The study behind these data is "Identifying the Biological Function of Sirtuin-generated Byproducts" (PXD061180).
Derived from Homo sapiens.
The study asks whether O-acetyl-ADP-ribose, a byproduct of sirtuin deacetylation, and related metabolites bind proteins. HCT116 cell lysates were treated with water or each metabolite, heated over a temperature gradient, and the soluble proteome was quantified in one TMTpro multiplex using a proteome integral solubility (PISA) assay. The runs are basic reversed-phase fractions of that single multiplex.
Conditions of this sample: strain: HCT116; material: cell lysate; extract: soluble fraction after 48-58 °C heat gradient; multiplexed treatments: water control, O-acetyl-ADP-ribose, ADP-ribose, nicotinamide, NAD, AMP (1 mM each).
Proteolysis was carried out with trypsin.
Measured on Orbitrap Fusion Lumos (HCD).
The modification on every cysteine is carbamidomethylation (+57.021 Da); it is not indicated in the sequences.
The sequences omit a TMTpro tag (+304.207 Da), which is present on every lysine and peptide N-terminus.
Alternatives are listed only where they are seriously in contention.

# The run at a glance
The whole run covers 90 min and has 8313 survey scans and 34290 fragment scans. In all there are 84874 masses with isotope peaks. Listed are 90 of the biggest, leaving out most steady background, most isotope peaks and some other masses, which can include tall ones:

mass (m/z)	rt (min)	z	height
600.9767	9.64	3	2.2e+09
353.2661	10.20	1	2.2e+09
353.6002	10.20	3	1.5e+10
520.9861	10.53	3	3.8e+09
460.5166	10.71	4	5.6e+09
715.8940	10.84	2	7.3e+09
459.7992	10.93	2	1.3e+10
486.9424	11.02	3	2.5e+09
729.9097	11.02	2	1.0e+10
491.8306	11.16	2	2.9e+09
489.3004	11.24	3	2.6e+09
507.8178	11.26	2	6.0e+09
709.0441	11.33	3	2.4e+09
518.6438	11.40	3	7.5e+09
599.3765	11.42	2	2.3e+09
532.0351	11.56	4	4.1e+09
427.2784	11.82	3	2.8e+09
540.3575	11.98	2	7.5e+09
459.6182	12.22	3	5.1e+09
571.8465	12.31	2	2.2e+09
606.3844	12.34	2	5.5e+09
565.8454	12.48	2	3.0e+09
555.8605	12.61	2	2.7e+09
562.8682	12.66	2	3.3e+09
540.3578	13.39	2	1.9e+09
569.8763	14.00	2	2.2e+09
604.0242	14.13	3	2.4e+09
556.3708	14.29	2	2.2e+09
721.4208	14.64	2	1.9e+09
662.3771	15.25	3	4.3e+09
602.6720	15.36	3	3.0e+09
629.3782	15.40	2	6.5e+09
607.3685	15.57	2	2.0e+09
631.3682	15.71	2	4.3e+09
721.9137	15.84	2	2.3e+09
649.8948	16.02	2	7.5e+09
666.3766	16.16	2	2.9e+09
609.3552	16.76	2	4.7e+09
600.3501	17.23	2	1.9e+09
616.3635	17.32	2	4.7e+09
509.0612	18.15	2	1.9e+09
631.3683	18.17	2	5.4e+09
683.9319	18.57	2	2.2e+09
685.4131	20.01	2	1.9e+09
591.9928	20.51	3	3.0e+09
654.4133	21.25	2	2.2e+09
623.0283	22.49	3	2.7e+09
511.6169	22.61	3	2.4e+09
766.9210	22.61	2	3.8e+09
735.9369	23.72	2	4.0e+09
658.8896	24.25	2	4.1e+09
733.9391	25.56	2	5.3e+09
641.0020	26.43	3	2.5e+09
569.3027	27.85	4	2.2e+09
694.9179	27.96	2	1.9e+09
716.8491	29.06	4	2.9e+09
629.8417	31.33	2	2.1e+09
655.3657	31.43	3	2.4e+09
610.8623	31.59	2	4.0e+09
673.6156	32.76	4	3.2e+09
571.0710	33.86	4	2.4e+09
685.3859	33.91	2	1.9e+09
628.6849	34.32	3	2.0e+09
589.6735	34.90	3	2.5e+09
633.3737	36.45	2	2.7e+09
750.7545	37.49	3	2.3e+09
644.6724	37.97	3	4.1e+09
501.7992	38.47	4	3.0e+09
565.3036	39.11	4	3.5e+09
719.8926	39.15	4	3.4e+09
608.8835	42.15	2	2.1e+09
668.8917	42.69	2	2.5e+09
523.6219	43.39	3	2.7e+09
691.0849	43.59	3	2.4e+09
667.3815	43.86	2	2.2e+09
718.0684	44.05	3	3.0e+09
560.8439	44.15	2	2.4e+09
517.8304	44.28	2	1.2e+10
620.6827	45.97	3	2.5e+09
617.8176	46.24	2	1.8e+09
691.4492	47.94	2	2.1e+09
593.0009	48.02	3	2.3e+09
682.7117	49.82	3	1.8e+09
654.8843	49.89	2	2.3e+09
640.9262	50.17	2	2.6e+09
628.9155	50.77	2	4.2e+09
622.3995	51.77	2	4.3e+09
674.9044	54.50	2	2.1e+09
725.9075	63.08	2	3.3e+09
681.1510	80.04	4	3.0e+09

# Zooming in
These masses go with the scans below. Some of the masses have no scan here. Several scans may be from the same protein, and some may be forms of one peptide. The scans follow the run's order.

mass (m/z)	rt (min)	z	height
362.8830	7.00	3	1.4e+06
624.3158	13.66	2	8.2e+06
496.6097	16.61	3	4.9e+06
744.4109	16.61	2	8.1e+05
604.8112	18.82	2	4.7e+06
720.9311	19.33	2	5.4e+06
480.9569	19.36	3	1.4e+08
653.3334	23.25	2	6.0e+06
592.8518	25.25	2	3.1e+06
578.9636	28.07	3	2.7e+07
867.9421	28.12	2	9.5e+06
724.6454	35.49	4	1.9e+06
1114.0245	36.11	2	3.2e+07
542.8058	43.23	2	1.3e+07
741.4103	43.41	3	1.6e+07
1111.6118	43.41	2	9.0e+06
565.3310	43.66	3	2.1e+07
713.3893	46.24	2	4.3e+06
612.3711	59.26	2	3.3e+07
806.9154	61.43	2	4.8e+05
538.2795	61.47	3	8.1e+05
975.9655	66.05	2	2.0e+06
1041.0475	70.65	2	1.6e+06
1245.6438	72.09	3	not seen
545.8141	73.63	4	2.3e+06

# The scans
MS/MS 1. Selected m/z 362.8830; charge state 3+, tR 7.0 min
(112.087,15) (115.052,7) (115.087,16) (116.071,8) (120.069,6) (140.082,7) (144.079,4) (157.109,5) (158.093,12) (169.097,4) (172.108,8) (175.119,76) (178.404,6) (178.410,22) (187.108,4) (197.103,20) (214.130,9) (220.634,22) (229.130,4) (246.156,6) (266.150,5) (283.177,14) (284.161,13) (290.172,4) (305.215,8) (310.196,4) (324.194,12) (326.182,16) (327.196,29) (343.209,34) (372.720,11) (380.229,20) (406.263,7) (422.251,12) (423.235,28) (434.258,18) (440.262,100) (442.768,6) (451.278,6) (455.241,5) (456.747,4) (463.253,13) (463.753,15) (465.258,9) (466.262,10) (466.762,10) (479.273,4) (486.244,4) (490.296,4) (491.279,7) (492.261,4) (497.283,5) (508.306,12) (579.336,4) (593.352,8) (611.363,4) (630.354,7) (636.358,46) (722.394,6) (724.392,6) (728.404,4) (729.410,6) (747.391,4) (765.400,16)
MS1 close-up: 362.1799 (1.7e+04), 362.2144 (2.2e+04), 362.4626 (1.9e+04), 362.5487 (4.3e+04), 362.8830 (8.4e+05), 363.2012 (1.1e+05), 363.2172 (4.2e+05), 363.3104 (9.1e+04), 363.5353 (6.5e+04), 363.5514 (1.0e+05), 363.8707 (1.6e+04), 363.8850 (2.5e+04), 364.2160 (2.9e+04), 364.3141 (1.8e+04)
Interpretation: EGRPPAR
ID confidence: confident
Could also be: none
Peak labels: 440.262 y4, 175.119 y1, 636.358 y6-NH3, 343.209 y3, 327.196 y6²⁺, 423.235 y4-NH3, 220.634 y4²⁺, 434.258 b1, 326.182 y3-NH3, 112.087 immonium R-NH3, 324.194 b3²⁺, 158.093 y1-NH3, 422.251 y4-H2O, 372.720 b4²⁺, 214.130 internal-GR, 305.215 whole tag, 172.108 y3²⁺, 630.354 b3-NH3, 491.279 b2, 406.263 a1, 246.156 y2, 266.150 internal-PPA, 157.109 y1-H2O, 229.130 y2-NH3, 169.097 internal-PA, 579.336 y5-NH3, 290.172 y5-NH3²⁺

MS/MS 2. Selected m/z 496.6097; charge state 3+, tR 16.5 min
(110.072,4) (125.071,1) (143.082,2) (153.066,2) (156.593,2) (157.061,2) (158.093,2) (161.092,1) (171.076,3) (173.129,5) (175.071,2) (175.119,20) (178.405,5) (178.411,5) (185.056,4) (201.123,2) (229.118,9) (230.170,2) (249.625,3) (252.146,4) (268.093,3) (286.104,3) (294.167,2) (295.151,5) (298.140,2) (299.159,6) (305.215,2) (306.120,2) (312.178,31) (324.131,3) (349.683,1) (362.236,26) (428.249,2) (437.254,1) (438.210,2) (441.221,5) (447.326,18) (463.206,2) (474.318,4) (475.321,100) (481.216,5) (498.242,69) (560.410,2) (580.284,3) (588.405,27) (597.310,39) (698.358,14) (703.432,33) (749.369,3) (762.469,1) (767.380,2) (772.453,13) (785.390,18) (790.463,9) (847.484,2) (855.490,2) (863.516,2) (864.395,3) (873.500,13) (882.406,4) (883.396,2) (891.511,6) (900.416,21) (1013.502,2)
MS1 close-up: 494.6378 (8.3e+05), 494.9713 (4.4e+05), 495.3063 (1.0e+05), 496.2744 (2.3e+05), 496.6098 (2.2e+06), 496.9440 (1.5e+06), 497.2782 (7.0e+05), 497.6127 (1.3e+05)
Interpretation: GIIDSTVGEHR
ID confidence: confident
Could also be: none
Peak labels: 475.321 b2, 498.242 y4, 597.310 y5, 703.432 b4, 312.178 y2, 588.405 b3, 362.236 b1, 900.416 y8, 175.119 y1, 785.390 y7, 447.326 a2, 698.358 y6, 772.453 b5-H2O, 873.500 b6-H2O, 790.463 b5, 229.118 internal-ID, 891.511 b6, 299.159 y5²⁺, 173.129 internal-TV-CO, 295.151 y2-NH3, 441.221 y3, 481.216 y4-NH3, 110.072 immonium H, 882.406 y8-H2O, 249.625 y4²⁺, 324.131 internal-GEH, 580.284 y5-NH3, 560.410 a3, 863.516 a6, 883.396 y8-NH3, 201.123 internal-TV, 305.215 whole tag, 156.593 y2²⁺, 294.167 y2-H2O, 158.093 y1-NH3, 767.380 y7-H2O, 306.120 internal-GEH-H2O, 1013.502 y9, 349.683 y6²⁺, 762.469 a5

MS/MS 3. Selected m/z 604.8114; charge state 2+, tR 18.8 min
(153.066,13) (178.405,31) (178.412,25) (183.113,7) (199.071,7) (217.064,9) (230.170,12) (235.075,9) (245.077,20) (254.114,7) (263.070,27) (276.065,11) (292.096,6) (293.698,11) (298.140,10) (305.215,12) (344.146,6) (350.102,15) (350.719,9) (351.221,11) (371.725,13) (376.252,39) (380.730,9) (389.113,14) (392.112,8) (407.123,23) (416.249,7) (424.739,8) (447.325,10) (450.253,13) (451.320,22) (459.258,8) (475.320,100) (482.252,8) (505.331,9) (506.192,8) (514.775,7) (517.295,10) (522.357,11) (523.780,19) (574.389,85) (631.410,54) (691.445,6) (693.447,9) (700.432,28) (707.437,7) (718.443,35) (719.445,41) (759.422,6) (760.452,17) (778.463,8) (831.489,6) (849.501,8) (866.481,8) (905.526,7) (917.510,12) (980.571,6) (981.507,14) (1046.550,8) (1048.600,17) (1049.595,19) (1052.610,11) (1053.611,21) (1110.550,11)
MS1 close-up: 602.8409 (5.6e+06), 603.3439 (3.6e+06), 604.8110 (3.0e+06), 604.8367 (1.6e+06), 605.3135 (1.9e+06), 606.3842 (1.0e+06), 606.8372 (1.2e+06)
Interpretation: none found

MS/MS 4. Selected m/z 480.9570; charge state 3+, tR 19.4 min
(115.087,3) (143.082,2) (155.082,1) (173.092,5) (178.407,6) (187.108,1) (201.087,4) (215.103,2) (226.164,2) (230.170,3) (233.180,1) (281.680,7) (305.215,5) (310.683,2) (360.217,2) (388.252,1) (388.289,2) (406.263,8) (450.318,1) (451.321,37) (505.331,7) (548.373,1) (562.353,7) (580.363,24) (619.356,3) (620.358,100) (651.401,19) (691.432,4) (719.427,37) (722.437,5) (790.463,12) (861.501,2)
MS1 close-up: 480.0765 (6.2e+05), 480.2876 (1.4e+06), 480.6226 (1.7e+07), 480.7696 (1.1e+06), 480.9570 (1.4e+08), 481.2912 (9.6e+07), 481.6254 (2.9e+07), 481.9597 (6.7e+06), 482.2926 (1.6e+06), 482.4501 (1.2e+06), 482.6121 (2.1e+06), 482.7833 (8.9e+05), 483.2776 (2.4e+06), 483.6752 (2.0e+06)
Interpretation: TVDVAAEK
ID confidence: confident
Could also be: none
Peak labels: 620.358 b3, 719.427 b4, 451.321 y1, 580.363 y2, 651.401 y3, 790.463 b5, 406.263 b1, 505.331 b2, 281.680 y2-H2O²⁺, 562.353 y2-H2O, 173.092 internal-AE-CO, 722.437 y4, 305.215 whole tag, 691.432 a4, 201.087 internal-AE, 115.087 internal-AA-CO, 226.164 y1²⁺, 861.501 b6, 143.082 internal-AA, 215.103 internal-VD, 187.108 internal-VD-CO

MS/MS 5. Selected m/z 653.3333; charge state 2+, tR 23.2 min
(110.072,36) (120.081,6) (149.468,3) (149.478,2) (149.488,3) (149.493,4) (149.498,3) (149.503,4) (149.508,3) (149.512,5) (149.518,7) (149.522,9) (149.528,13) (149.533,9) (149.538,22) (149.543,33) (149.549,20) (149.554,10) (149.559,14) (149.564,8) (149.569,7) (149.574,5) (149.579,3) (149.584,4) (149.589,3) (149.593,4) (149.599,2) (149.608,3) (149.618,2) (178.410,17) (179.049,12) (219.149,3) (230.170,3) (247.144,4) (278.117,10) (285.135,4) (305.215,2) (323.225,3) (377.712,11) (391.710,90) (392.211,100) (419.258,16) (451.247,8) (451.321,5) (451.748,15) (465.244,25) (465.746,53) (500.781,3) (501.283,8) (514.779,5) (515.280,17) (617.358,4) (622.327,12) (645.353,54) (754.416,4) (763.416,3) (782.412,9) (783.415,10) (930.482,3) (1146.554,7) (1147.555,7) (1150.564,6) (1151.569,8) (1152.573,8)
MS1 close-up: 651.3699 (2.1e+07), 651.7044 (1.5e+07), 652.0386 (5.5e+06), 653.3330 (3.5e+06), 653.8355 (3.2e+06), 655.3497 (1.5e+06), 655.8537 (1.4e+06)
Interpretation: unknown

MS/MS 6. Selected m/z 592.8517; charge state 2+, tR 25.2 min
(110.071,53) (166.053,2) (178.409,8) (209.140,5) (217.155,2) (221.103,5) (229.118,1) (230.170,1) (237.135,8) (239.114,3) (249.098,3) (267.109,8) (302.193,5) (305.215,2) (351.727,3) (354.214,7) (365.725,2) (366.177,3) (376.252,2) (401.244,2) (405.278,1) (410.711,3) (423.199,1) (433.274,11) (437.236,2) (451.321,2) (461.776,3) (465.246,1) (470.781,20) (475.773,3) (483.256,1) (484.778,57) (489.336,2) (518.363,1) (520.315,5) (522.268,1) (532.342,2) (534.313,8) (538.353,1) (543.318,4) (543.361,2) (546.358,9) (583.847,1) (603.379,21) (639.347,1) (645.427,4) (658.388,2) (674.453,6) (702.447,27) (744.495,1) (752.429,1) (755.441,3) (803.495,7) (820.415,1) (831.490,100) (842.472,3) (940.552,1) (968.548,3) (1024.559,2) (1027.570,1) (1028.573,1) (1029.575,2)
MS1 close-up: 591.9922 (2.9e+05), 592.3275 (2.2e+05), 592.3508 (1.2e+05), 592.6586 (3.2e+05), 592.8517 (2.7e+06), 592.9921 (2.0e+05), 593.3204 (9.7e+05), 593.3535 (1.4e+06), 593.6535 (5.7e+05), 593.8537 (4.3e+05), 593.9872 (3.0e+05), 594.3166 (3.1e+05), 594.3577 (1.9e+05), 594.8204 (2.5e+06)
Interpretation: QIGVEHVV
ID confidence: confident
Could also be: none
Peak labels: 831.490 b5, 484.778 b6²⁺, 110.071 immonium H, 702.447 b4, 603.379 b3, 433.274 b1, 546.358 b2, 267.109 internal-EH, 237.135 internal-HV, 534.313 b7²⁺, 354.214 y3, 803.495 a5, 674.453 a4, 209.140 internal-HV-CO, 968.548 b6, 249.098 internal-EH-H2O, 366.177 internal-VEH, 475.773 b6-H2O²⁺, 239.114 internal-EH-CO, 217.155 y2, 305.215 whole tag, 405.278 a1, 483.256 y4, 940.552 a6, 423.199 internal-GVEH, 639.347 y6, 583.847 precursor-H2O²⁺, 752.429 y7, 518.363 a2, 229.118 internal-VE, 465.246 y4-H2O

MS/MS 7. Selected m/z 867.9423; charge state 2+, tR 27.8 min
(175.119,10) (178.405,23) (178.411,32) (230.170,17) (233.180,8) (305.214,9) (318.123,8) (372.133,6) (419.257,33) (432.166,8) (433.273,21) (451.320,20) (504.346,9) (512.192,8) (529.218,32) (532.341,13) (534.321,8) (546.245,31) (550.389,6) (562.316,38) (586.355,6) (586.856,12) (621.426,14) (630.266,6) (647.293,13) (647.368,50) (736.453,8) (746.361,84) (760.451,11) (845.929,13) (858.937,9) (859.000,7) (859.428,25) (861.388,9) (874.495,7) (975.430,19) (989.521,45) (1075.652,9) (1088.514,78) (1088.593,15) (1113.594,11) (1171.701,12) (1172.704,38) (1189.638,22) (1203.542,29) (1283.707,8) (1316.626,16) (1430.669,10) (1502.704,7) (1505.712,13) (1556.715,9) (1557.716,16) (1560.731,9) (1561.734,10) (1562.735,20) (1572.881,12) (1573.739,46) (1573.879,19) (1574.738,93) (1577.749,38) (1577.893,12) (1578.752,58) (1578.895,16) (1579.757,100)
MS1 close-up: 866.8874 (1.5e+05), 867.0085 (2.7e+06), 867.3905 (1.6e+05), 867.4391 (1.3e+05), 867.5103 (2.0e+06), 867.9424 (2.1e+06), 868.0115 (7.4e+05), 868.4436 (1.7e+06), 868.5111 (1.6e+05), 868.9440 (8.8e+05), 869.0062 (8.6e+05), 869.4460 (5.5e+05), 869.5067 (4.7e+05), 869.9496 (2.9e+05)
Interpretation: NIDINDVTPNCR
ID confidence: confident
Could also be: none
Peak labels: 746.361 y6, 1088.514 y9, 647.368 b3, 989.521 b6, 419.257 b1, 529.218 y4-NH3, 546.245 y4, 1203.542 y10, 859.428 precursor-NH3²⁺, 1189.638 b8, 975.430 y8, 1316.626 y11, 1088.593 b7, 532.341 b2, 647.293 y5, 760.451 b4, 175.119 y1, 305.214 whole tag, 861.388 y7, 504.346 a2, 858.937 precursor-H2O²⁺, 432.166 y3-NH3, 318.123 y2-NH3, 874.495 b5, 630.266 y5-NH3, 372.133 internal-PNC

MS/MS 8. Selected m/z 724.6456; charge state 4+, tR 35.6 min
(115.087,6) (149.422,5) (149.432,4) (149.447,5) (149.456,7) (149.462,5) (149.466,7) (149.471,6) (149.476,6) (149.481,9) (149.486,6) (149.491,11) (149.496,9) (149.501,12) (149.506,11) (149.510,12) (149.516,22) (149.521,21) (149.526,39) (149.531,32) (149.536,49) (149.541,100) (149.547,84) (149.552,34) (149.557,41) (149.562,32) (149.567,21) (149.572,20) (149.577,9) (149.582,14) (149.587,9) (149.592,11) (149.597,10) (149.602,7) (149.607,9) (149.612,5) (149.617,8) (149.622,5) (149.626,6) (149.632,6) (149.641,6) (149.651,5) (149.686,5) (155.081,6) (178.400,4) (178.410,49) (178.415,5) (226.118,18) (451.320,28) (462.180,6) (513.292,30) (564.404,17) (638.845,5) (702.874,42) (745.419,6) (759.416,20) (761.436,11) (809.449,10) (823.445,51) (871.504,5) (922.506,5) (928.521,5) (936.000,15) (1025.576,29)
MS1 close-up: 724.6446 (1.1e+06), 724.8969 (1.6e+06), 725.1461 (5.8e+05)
Interpretation: AQTTRPESTQIQPQPGFCIK
ID confidence: probable
Could also be: none
Peak labels: 823.445 b12²⁺, 702.874 b10²⁺, 513.292 y6²⁺, 1025.576 y6, 451.320 y1, 759.416 b11²⁺, 564.404 y2, 936.000 b14²⁺, 462.180 internal-PGFC, 928.521 y5, 871.504 y4, 638.845 b9²⁺

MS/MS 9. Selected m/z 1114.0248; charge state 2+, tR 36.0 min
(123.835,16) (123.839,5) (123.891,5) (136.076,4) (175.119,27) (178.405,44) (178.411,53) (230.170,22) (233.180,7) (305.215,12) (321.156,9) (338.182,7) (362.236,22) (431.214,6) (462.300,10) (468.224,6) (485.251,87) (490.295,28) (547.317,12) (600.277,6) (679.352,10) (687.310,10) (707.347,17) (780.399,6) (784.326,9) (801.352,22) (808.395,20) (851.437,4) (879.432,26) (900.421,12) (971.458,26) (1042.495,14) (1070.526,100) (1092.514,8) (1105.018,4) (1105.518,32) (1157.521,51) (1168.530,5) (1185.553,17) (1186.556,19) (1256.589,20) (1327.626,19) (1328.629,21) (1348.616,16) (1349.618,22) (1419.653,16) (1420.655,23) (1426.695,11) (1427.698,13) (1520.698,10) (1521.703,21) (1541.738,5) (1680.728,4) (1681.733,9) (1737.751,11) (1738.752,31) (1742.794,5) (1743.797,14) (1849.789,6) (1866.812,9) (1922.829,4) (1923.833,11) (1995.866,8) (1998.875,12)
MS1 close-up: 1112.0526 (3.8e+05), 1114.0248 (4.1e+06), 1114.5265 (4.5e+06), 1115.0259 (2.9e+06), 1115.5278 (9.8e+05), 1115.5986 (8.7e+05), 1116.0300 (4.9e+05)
Interpretation: GQGCTAYDVAVNSDFYR
ID confidence: confident
Could also be: none
Peak labels: 1070.526 y9, 485.251 y3, 1157.521 b8, 1105.518 precursor-NH3²⁺, 490.295 b2, 175.119 y1, 879.432 b6, 971.458 y8, 1420.655 y12 isotope, 362.236 b1, 1349.618 y11 isotope, 801.352 y6, 1328.629 b10 isotope, 1256.589 b9, 808.395 b5, 1327.626 b10, 1186.556 y10 isotope, 1185.553 y10, 707.347 b4, 1348.616 y11, 1419.653 y12, 1042.495 b7, 1427.698 b11 isotope, 900.421 y7, 547.317 b3, 305.215 whole tag, 1737.751 y15, 1426.695 b11, 1520.698 y13, 679.352 a4, 462.300 a2, 687.310 y5, 321.156 y2-NH3, 784.326 y6-NH3, 338.182 y2, 780.399 a5, 600.277 y4, 468.224 y3-NH3, 1742.794 b14, 1168.530 y10-NH3, 851.437 a6, 1105.018 precursor-H2O²⁺, 136.076 immonium Y, 1680.728 y14

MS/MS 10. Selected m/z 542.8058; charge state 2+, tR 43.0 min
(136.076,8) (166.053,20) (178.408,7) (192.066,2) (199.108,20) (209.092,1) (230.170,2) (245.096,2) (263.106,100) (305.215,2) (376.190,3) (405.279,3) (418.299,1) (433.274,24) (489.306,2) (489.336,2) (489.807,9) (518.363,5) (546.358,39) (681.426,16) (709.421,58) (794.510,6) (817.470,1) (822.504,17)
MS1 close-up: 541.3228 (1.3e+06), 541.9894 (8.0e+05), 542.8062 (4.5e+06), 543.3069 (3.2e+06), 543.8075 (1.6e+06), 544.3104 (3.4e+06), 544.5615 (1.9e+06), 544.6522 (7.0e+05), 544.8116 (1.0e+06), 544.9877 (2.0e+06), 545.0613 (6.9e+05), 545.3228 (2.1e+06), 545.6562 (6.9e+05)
Interpretation: IFGSIPM[Oxidation]
ID confidence: confident
Could also be: none
Peak labels: 263.106 y2, 709.421 b4, 199.108 y2-CH4SO, 166.053 y1, 822.504 b5, 681.426 a4, 794.510 a5, 376.190 y3, 245.096 y2-H2O, 305.215 whole tag, 418.299 b1

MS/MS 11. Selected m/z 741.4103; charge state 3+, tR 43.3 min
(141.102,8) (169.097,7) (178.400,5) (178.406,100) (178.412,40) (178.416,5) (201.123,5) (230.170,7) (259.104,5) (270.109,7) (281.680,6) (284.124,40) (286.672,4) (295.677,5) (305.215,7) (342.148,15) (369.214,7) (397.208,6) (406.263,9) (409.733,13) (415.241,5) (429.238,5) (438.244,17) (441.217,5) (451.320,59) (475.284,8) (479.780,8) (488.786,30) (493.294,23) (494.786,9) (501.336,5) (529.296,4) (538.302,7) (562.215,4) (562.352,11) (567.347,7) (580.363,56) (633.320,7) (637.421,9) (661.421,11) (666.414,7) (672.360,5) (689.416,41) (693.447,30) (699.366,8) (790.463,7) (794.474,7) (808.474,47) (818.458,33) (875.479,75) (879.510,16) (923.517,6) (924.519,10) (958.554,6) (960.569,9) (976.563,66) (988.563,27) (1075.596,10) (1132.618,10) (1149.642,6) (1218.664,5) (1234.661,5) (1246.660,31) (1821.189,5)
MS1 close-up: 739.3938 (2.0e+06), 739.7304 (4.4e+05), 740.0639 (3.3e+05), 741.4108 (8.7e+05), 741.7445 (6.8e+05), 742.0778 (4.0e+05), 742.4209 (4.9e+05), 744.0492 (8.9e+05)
Interpretation: TSPVEGLSGNPADLEK
ID confidence: confident
Could also be: none
Peak labels: 875.479 b6, 976.563 y6, 451.320 y1, 580.363 y2, 808.474 y4, 689.416 b4, 284.124 internal-PAD, 818.458 b5, 1246.660 b10, 488.786 y6²⁺, 693.447 y3, 988.563 b7, 493.294 b2, 879.510 y5, 562.352 a3, 661.421 a4, 1075.596 b8, 1132.618 b9, 960.569 a7, 406.263 b1, 479.780 y6-H2O²⁺, 475.284 b2-H2O, 141.102 internal-PA-CO, 790.463 y4-H2O, 169.097 internal-PA, 305.215 whole tag, 281.680 y2-H2O²⁺, 397.208 internal-PADL, 958.554 y6-H2O, 1234.661 y9, 259.104 internal-SGN, 1218.664 a10, 201.123 internal-LS

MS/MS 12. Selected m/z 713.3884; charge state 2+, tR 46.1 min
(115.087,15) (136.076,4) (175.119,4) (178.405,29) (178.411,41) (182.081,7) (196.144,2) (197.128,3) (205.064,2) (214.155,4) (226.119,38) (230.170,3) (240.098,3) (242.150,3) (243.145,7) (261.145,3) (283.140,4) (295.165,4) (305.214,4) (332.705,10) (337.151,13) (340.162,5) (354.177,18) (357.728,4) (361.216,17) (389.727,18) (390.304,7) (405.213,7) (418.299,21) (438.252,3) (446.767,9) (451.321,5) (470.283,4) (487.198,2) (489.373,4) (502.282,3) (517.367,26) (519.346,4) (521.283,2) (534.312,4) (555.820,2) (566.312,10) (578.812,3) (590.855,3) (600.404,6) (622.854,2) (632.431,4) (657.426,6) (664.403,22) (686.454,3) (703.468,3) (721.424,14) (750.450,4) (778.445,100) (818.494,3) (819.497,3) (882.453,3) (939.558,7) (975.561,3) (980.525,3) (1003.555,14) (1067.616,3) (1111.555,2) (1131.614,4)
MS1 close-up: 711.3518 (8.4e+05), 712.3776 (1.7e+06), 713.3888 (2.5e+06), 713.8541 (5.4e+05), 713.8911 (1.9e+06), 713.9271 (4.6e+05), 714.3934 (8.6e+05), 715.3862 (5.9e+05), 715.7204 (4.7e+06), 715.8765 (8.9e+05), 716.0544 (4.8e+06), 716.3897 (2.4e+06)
Interpretation: LVM[Oxidation]GGPQQLY
ID confidence: confident
Could also be: none
Peak labels: 778.445 b5, 517.367 b2, 664.403 b3, 418.299 b1, 354.177 internal-PQQ, 1003.555 b7, 721.424 b4, 405.213 y3-H2O, 390.304 a1, 182.081 y1, 939.558 b7-CH4SO, 600.404 b3-CH4SO, 657.426 b4-CH4SO, 340.162 internal-GGPQ, 295.165 y2, 1131.614 b8, 305.214 whole tag, 283.140 internal-GPQ, 750.450 a5, 489.373 a2, 136.076 immonium Y, 975.561 a7, 1067.616 b8-CH4SO

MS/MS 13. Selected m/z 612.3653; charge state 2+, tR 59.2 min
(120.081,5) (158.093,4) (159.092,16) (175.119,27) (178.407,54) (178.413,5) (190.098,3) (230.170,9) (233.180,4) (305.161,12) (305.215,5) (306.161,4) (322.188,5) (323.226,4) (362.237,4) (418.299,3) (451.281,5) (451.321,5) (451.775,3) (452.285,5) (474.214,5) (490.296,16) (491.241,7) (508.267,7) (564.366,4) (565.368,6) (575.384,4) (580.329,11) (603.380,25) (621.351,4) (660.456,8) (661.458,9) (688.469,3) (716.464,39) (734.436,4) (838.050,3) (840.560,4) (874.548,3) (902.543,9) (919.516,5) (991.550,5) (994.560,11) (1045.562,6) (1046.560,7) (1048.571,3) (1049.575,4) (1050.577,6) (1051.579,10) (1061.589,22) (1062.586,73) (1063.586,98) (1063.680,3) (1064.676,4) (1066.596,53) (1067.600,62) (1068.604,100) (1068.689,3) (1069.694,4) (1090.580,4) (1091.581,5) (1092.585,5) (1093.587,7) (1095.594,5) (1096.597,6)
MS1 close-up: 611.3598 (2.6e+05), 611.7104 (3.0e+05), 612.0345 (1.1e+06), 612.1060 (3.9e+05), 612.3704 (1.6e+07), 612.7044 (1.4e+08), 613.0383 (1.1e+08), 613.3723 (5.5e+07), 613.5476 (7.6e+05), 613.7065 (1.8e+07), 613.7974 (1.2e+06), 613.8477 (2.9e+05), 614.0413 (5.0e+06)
Interpretation: GQILWFR
ID confidence: confident
Could also be: none
Peak labels: 716.464 b4, 175.119 y1, 603.380 b3, 490.296 b2, 159.092 immonium W, 305.161 y2-NH3, 902.543 b5, 491.241 y3-NH3, 508.267 y3, 322.188 y2, 120.081 immonium F, 305.215 whole tag, 158.093 y1-NH3, 575.384 a3, 621.351 y4, 362.237 b1, 734.436 y5, 688.469 a4, 874.548 a5

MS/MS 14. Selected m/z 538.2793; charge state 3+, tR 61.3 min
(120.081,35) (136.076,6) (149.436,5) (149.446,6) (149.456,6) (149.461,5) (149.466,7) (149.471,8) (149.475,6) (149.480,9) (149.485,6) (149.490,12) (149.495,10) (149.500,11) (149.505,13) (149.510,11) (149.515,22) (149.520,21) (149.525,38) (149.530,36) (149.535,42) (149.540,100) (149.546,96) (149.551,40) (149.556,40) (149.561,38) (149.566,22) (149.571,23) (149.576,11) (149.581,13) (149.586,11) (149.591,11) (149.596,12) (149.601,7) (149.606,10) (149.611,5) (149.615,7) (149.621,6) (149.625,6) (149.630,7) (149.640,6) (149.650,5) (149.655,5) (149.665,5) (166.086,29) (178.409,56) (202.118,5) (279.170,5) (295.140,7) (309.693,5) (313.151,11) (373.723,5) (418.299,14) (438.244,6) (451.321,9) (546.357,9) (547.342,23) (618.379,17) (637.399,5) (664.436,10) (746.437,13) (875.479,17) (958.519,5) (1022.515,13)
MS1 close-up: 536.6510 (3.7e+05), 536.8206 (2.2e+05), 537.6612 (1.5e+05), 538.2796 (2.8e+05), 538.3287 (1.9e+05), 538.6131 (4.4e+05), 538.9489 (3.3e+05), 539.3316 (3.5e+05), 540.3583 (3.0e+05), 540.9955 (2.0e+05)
Interpretation: LEAQEM[Oxidation]PSQLF
ID confidence: confident
Could also be: none
Peak labels: 120.081 immonium F, 166.086 y1, 547.342 b2, 875.479 b5, 618.379 b3, 418.299 b1, 746.437 b4, 1022.515 b6, 958.519 b6-CH4SO, 279.170 y2

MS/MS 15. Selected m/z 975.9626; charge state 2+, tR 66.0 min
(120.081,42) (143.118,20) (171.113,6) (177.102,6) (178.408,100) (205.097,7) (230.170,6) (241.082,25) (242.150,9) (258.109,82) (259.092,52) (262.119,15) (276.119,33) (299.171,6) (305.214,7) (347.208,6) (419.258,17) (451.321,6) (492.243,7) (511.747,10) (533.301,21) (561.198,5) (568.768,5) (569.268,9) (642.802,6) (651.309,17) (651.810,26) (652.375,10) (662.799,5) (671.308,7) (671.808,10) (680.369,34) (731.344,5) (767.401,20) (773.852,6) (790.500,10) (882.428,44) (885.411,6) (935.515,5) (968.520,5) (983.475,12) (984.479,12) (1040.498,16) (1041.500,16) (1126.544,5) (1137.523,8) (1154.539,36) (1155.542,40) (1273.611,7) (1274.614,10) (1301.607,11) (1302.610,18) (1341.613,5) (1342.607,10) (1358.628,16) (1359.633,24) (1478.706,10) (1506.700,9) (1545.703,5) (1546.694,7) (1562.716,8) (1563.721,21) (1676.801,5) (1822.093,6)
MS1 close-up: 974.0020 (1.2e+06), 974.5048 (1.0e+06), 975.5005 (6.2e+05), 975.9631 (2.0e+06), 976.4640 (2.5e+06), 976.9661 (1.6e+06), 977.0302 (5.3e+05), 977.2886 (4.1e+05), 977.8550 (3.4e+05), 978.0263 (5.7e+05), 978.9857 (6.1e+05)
Interpretation: NNFSDTGNFGFGIQE
ID confidence: confident
Could also be: none
Peak labels: 258.109 y2-H2O, 259.092 y2-NH3, 882.428 b5, 120.081 immonium F, 1155.542 b8 isotope, 1154.539 b8, 680.369 b3, 276.119 y2, 1359.633 b10 isotope, 533.301 b2, 767.401 b4, 143.118 internal-GI-CO, 419.258 b1, 1358.628 b10, 1041.500 b7 isotope, 1040.498 b7, 262.119 internal-NF, 984.479 b6 isotope, 983.475 b6, 1301.607 b9, 652.375 a3, 1274.614 a9 isotope, 242.150 internal-IQ, 1137.523 b8-NH3, 1562.716 b12, 205.097 internal-FG, 1546.694 b12-NH3 isotope, 1273.611 a9, 305.214 whole tag, 177.102 internal-FG-CO, 171.113 internal-GI, 299.171 internal-GIQ, 1126.544 a8, 1341.613 b10-NH3, 1545.703 b12-NH3

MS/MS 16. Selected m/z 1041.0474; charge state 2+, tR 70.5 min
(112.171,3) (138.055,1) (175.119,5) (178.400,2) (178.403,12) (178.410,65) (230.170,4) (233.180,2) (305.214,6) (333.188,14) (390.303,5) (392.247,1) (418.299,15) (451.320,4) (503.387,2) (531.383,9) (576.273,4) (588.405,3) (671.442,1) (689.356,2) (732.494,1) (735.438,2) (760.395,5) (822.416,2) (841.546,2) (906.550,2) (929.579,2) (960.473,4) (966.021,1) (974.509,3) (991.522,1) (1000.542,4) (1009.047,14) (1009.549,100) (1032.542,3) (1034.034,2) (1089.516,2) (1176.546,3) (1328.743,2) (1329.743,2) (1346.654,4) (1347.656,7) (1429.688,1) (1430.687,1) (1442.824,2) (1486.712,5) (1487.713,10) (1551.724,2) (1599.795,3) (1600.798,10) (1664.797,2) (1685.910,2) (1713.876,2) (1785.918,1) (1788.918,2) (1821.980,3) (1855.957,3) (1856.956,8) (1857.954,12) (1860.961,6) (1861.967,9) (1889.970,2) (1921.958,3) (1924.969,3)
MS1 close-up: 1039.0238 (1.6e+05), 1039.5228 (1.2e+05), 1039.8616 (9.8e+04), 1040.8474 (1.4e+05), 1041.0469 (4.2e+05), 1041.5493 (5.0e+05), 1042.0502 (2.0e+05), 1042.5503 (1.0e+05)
Interpretation: LLGM[Oxidation]GLSEAEAIGADSAR
ID confidence: confident
Could also be: none
Peak labels: 418.299 b1, 333.188 y3, 1009.047 precursor-CH4SO²⁺, 531.383 b2, 305.214 whole tag, 1486.712 y16-CH4SO, 390.303 a1, 760.395 y8, 175.119 y1, 960.473 y10, 576.273 y6, 1346.654 y14, 1599.795 y17-CH4SO, 588.405 b3, 1032.542 precursor-NH3²⁺, 1176.546 y12, 1329.743 b11-CH4SO isotope, 689.356 y7, 735.438 b4, 841.546 b6-CH4SO, 1328.743 b11-CH4SO, 503.387 a2, 1089.516 y11, 1430.687 y15-CH4SO isotope, 1429.688 y15-CH4SO, 671.442 b4-CH4SO

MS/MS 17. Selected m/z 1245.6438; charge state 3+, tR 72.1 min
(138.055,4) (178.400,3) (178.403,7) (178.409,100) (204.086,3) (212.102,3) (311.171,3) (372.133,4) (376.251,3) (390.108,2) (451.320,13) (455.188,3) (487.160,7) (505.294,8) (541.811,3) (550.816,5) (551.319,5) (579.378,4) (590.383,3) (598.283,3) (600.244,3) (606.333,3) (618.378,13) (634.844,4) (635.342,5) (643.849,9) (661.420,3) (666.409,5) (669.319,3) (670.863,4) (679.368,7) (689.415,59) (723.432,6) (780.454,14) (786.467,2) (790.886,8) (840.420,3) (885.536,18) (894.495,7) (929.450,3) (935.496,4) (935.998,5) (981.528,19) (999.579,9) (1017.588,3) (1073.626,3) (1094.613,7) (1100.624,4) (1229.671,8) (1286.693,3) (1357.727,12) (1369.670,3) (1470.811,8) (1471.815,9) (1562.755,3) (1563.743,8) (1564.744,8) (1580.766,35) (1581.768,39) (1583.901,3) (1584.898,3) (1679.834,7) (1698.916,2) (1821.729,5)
Interpretation: AELAPVNTEGALLDNGSVVPNCDISNGGSQK
ID confidence: confident
Could also be: none
Peak labels: 689.415 b4, 1581.768 y12 isotope, 1580.766 y12, 981.528 y7, 885.536 b6, 780.454 y5, 451.320 y1, 618.378 b3, 1357.727 b11, 999.579 b7, 1471.815 b12 isotope, 1564.744 y12-NH3 isotope, 505.294 b2, 1229.671 b9, 1470.811 b12, 1563.743 y12-NH3, 790.886 y12²⁺, 1094.613 y8, 894.495 y6, 487.160 internal-PNCD, 1679.834 y13, 723.432 y4, 666.409 y3, 579.378 y2, 1100.624 b8, 372.133 internal-PNC, 376.251 b1, 1286.693 b10, 840.420 y13²⁺, 1562.755 y12-H2O, 1584.898 b13 isotope, 212.102 internal-PN, 600.244 internal-PNCDI, 311.171 internal-PVN, 1583.901 b13, 1369.670 y10, 661.420 a4, 598.283 internal-PVNTEG, 590.383 a3, 786.467 b5, 390.108 internal-NCD, 1698.916 b14

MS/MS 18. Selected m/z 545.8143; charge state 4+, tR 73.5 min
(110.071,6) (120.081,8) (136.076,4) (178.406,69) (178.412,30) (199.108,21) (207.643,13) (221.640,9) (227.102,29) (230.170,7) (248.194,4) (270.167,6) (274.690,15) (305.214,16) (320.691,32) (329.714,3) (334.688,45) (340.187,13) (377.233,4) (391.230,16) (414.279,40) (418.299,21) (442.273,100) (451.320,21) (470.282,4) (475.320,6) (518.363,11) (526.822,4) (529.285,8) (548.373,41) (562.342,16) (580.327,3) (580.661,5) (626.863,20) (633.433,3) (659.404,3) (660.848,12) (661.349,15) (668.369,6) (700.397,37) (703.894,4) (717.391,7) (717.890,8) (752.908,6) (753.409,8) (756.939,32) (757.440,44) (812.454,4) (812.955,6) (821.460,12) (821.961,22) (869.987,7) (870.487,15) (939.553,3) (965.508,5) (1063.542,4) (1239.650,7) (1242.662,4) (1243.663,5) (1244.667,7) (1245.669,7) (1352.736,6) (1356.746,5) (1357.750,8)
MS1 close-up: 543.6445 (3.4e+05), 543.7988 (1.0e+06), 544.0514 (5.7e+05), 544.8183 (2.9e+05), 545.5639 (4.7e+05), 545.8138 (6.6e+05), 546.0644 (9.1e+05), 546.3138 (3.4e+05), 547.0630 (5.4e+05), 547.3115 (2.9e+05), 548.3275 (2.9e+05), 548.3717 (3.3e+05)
Interpretation: unidentified

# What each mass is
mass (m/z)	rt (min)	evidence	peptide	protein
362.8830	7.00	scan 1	EGRPPAR	NECTIN2 (or a close relative)
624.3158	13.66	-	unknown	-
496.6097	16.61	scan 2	GIIDSTVGEHR	ATP2B4
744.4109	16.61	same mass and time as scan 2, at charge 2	GIIDSTVGEHR	ATP2B4
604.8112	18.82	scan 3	unknown	-
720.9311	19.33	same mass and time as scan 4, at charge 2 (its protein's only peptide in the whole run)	TVDVAAEK	SARNP (rests on one peptide)
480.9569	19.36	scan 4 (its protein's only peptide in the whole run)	TVDVAAEK	SARNP (rests on one peptide)
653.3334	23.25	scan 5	unknown	-
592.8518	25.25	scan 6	QIGVEHVV	TUFM
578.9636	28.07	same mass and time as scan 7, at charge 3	NIDINDVTPNCR	PSMC5
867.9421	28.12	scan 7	NIDINDVTPNCR	PSMC5
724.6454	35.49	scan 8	AQTTRPESTQIQPQPGFCIK	PIH1D1
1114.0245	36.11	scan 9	GQGCTAYDVAVNSDFYR	PIH1D1
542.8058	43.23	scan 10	IFGSIPM[Oxidation]	ZCCHC8
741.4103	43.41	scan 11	TSPVEGLSGNPADLEK	ATP2B4
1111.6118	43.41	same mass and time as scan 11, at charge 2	TSPVEGLSGNPADLEK	ATP2B4
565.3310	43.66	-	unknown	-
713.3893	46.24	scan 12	LVM[Oxidation]GGPQQLY	PIH1D1
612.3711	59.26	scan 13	GQILWFR	ATP2B4 (or a close relative)
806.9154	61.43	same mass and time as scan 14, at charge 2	LEAQEM[Oxidation]PSQLF	NECTIN2
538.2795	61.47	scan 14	LEAQEM[Oxidation]PSQLF	NECTIN2
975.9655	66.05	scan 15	NNFSDTGNFGFGIQE	RPL11
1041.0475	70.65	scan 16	LLGM[Oxidation]GLSEAEAIGADSAR	PIH1D1
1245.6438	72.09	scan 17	AELAPVNTEGALLDNGSVVPNCDISNGGSQK	ZCCHC8
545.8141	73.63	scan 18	unknown	-

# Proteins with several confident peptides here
- Scans 1 and 14: 2 peptides of Nectin-2 (NECTIN2, Q92692). These scans cover residues 187-193 and 415-425 of its 538 residues. 1 of the peptides could also come from a close relative.
- Scans 2, 11 and 13: 3 peptides of Plasma membrane calcium-transporting ATPase 4 (ATP2B4, P23634). These scans cover residues 60-75, 767-777 and 1089-1095 of its 1241 residues. 1 of the peptides could also come from a close relative.
- Scans 8, 9, 12 and 16: 4 peptides of PIH1 domain-containing protein 1 (PIH1D1, Q9NWS0). These scans cover residues 6-23, 38-57, 114-130 and 244-253 of its 290 residues.
- Scans 10 and 17: 2 peptides of Zinc finger CCHC domain-containing protein 8 (ZCCHC8, Q6NZY4). These scans cover residues 384-390 and 612-642 of its 707 residues.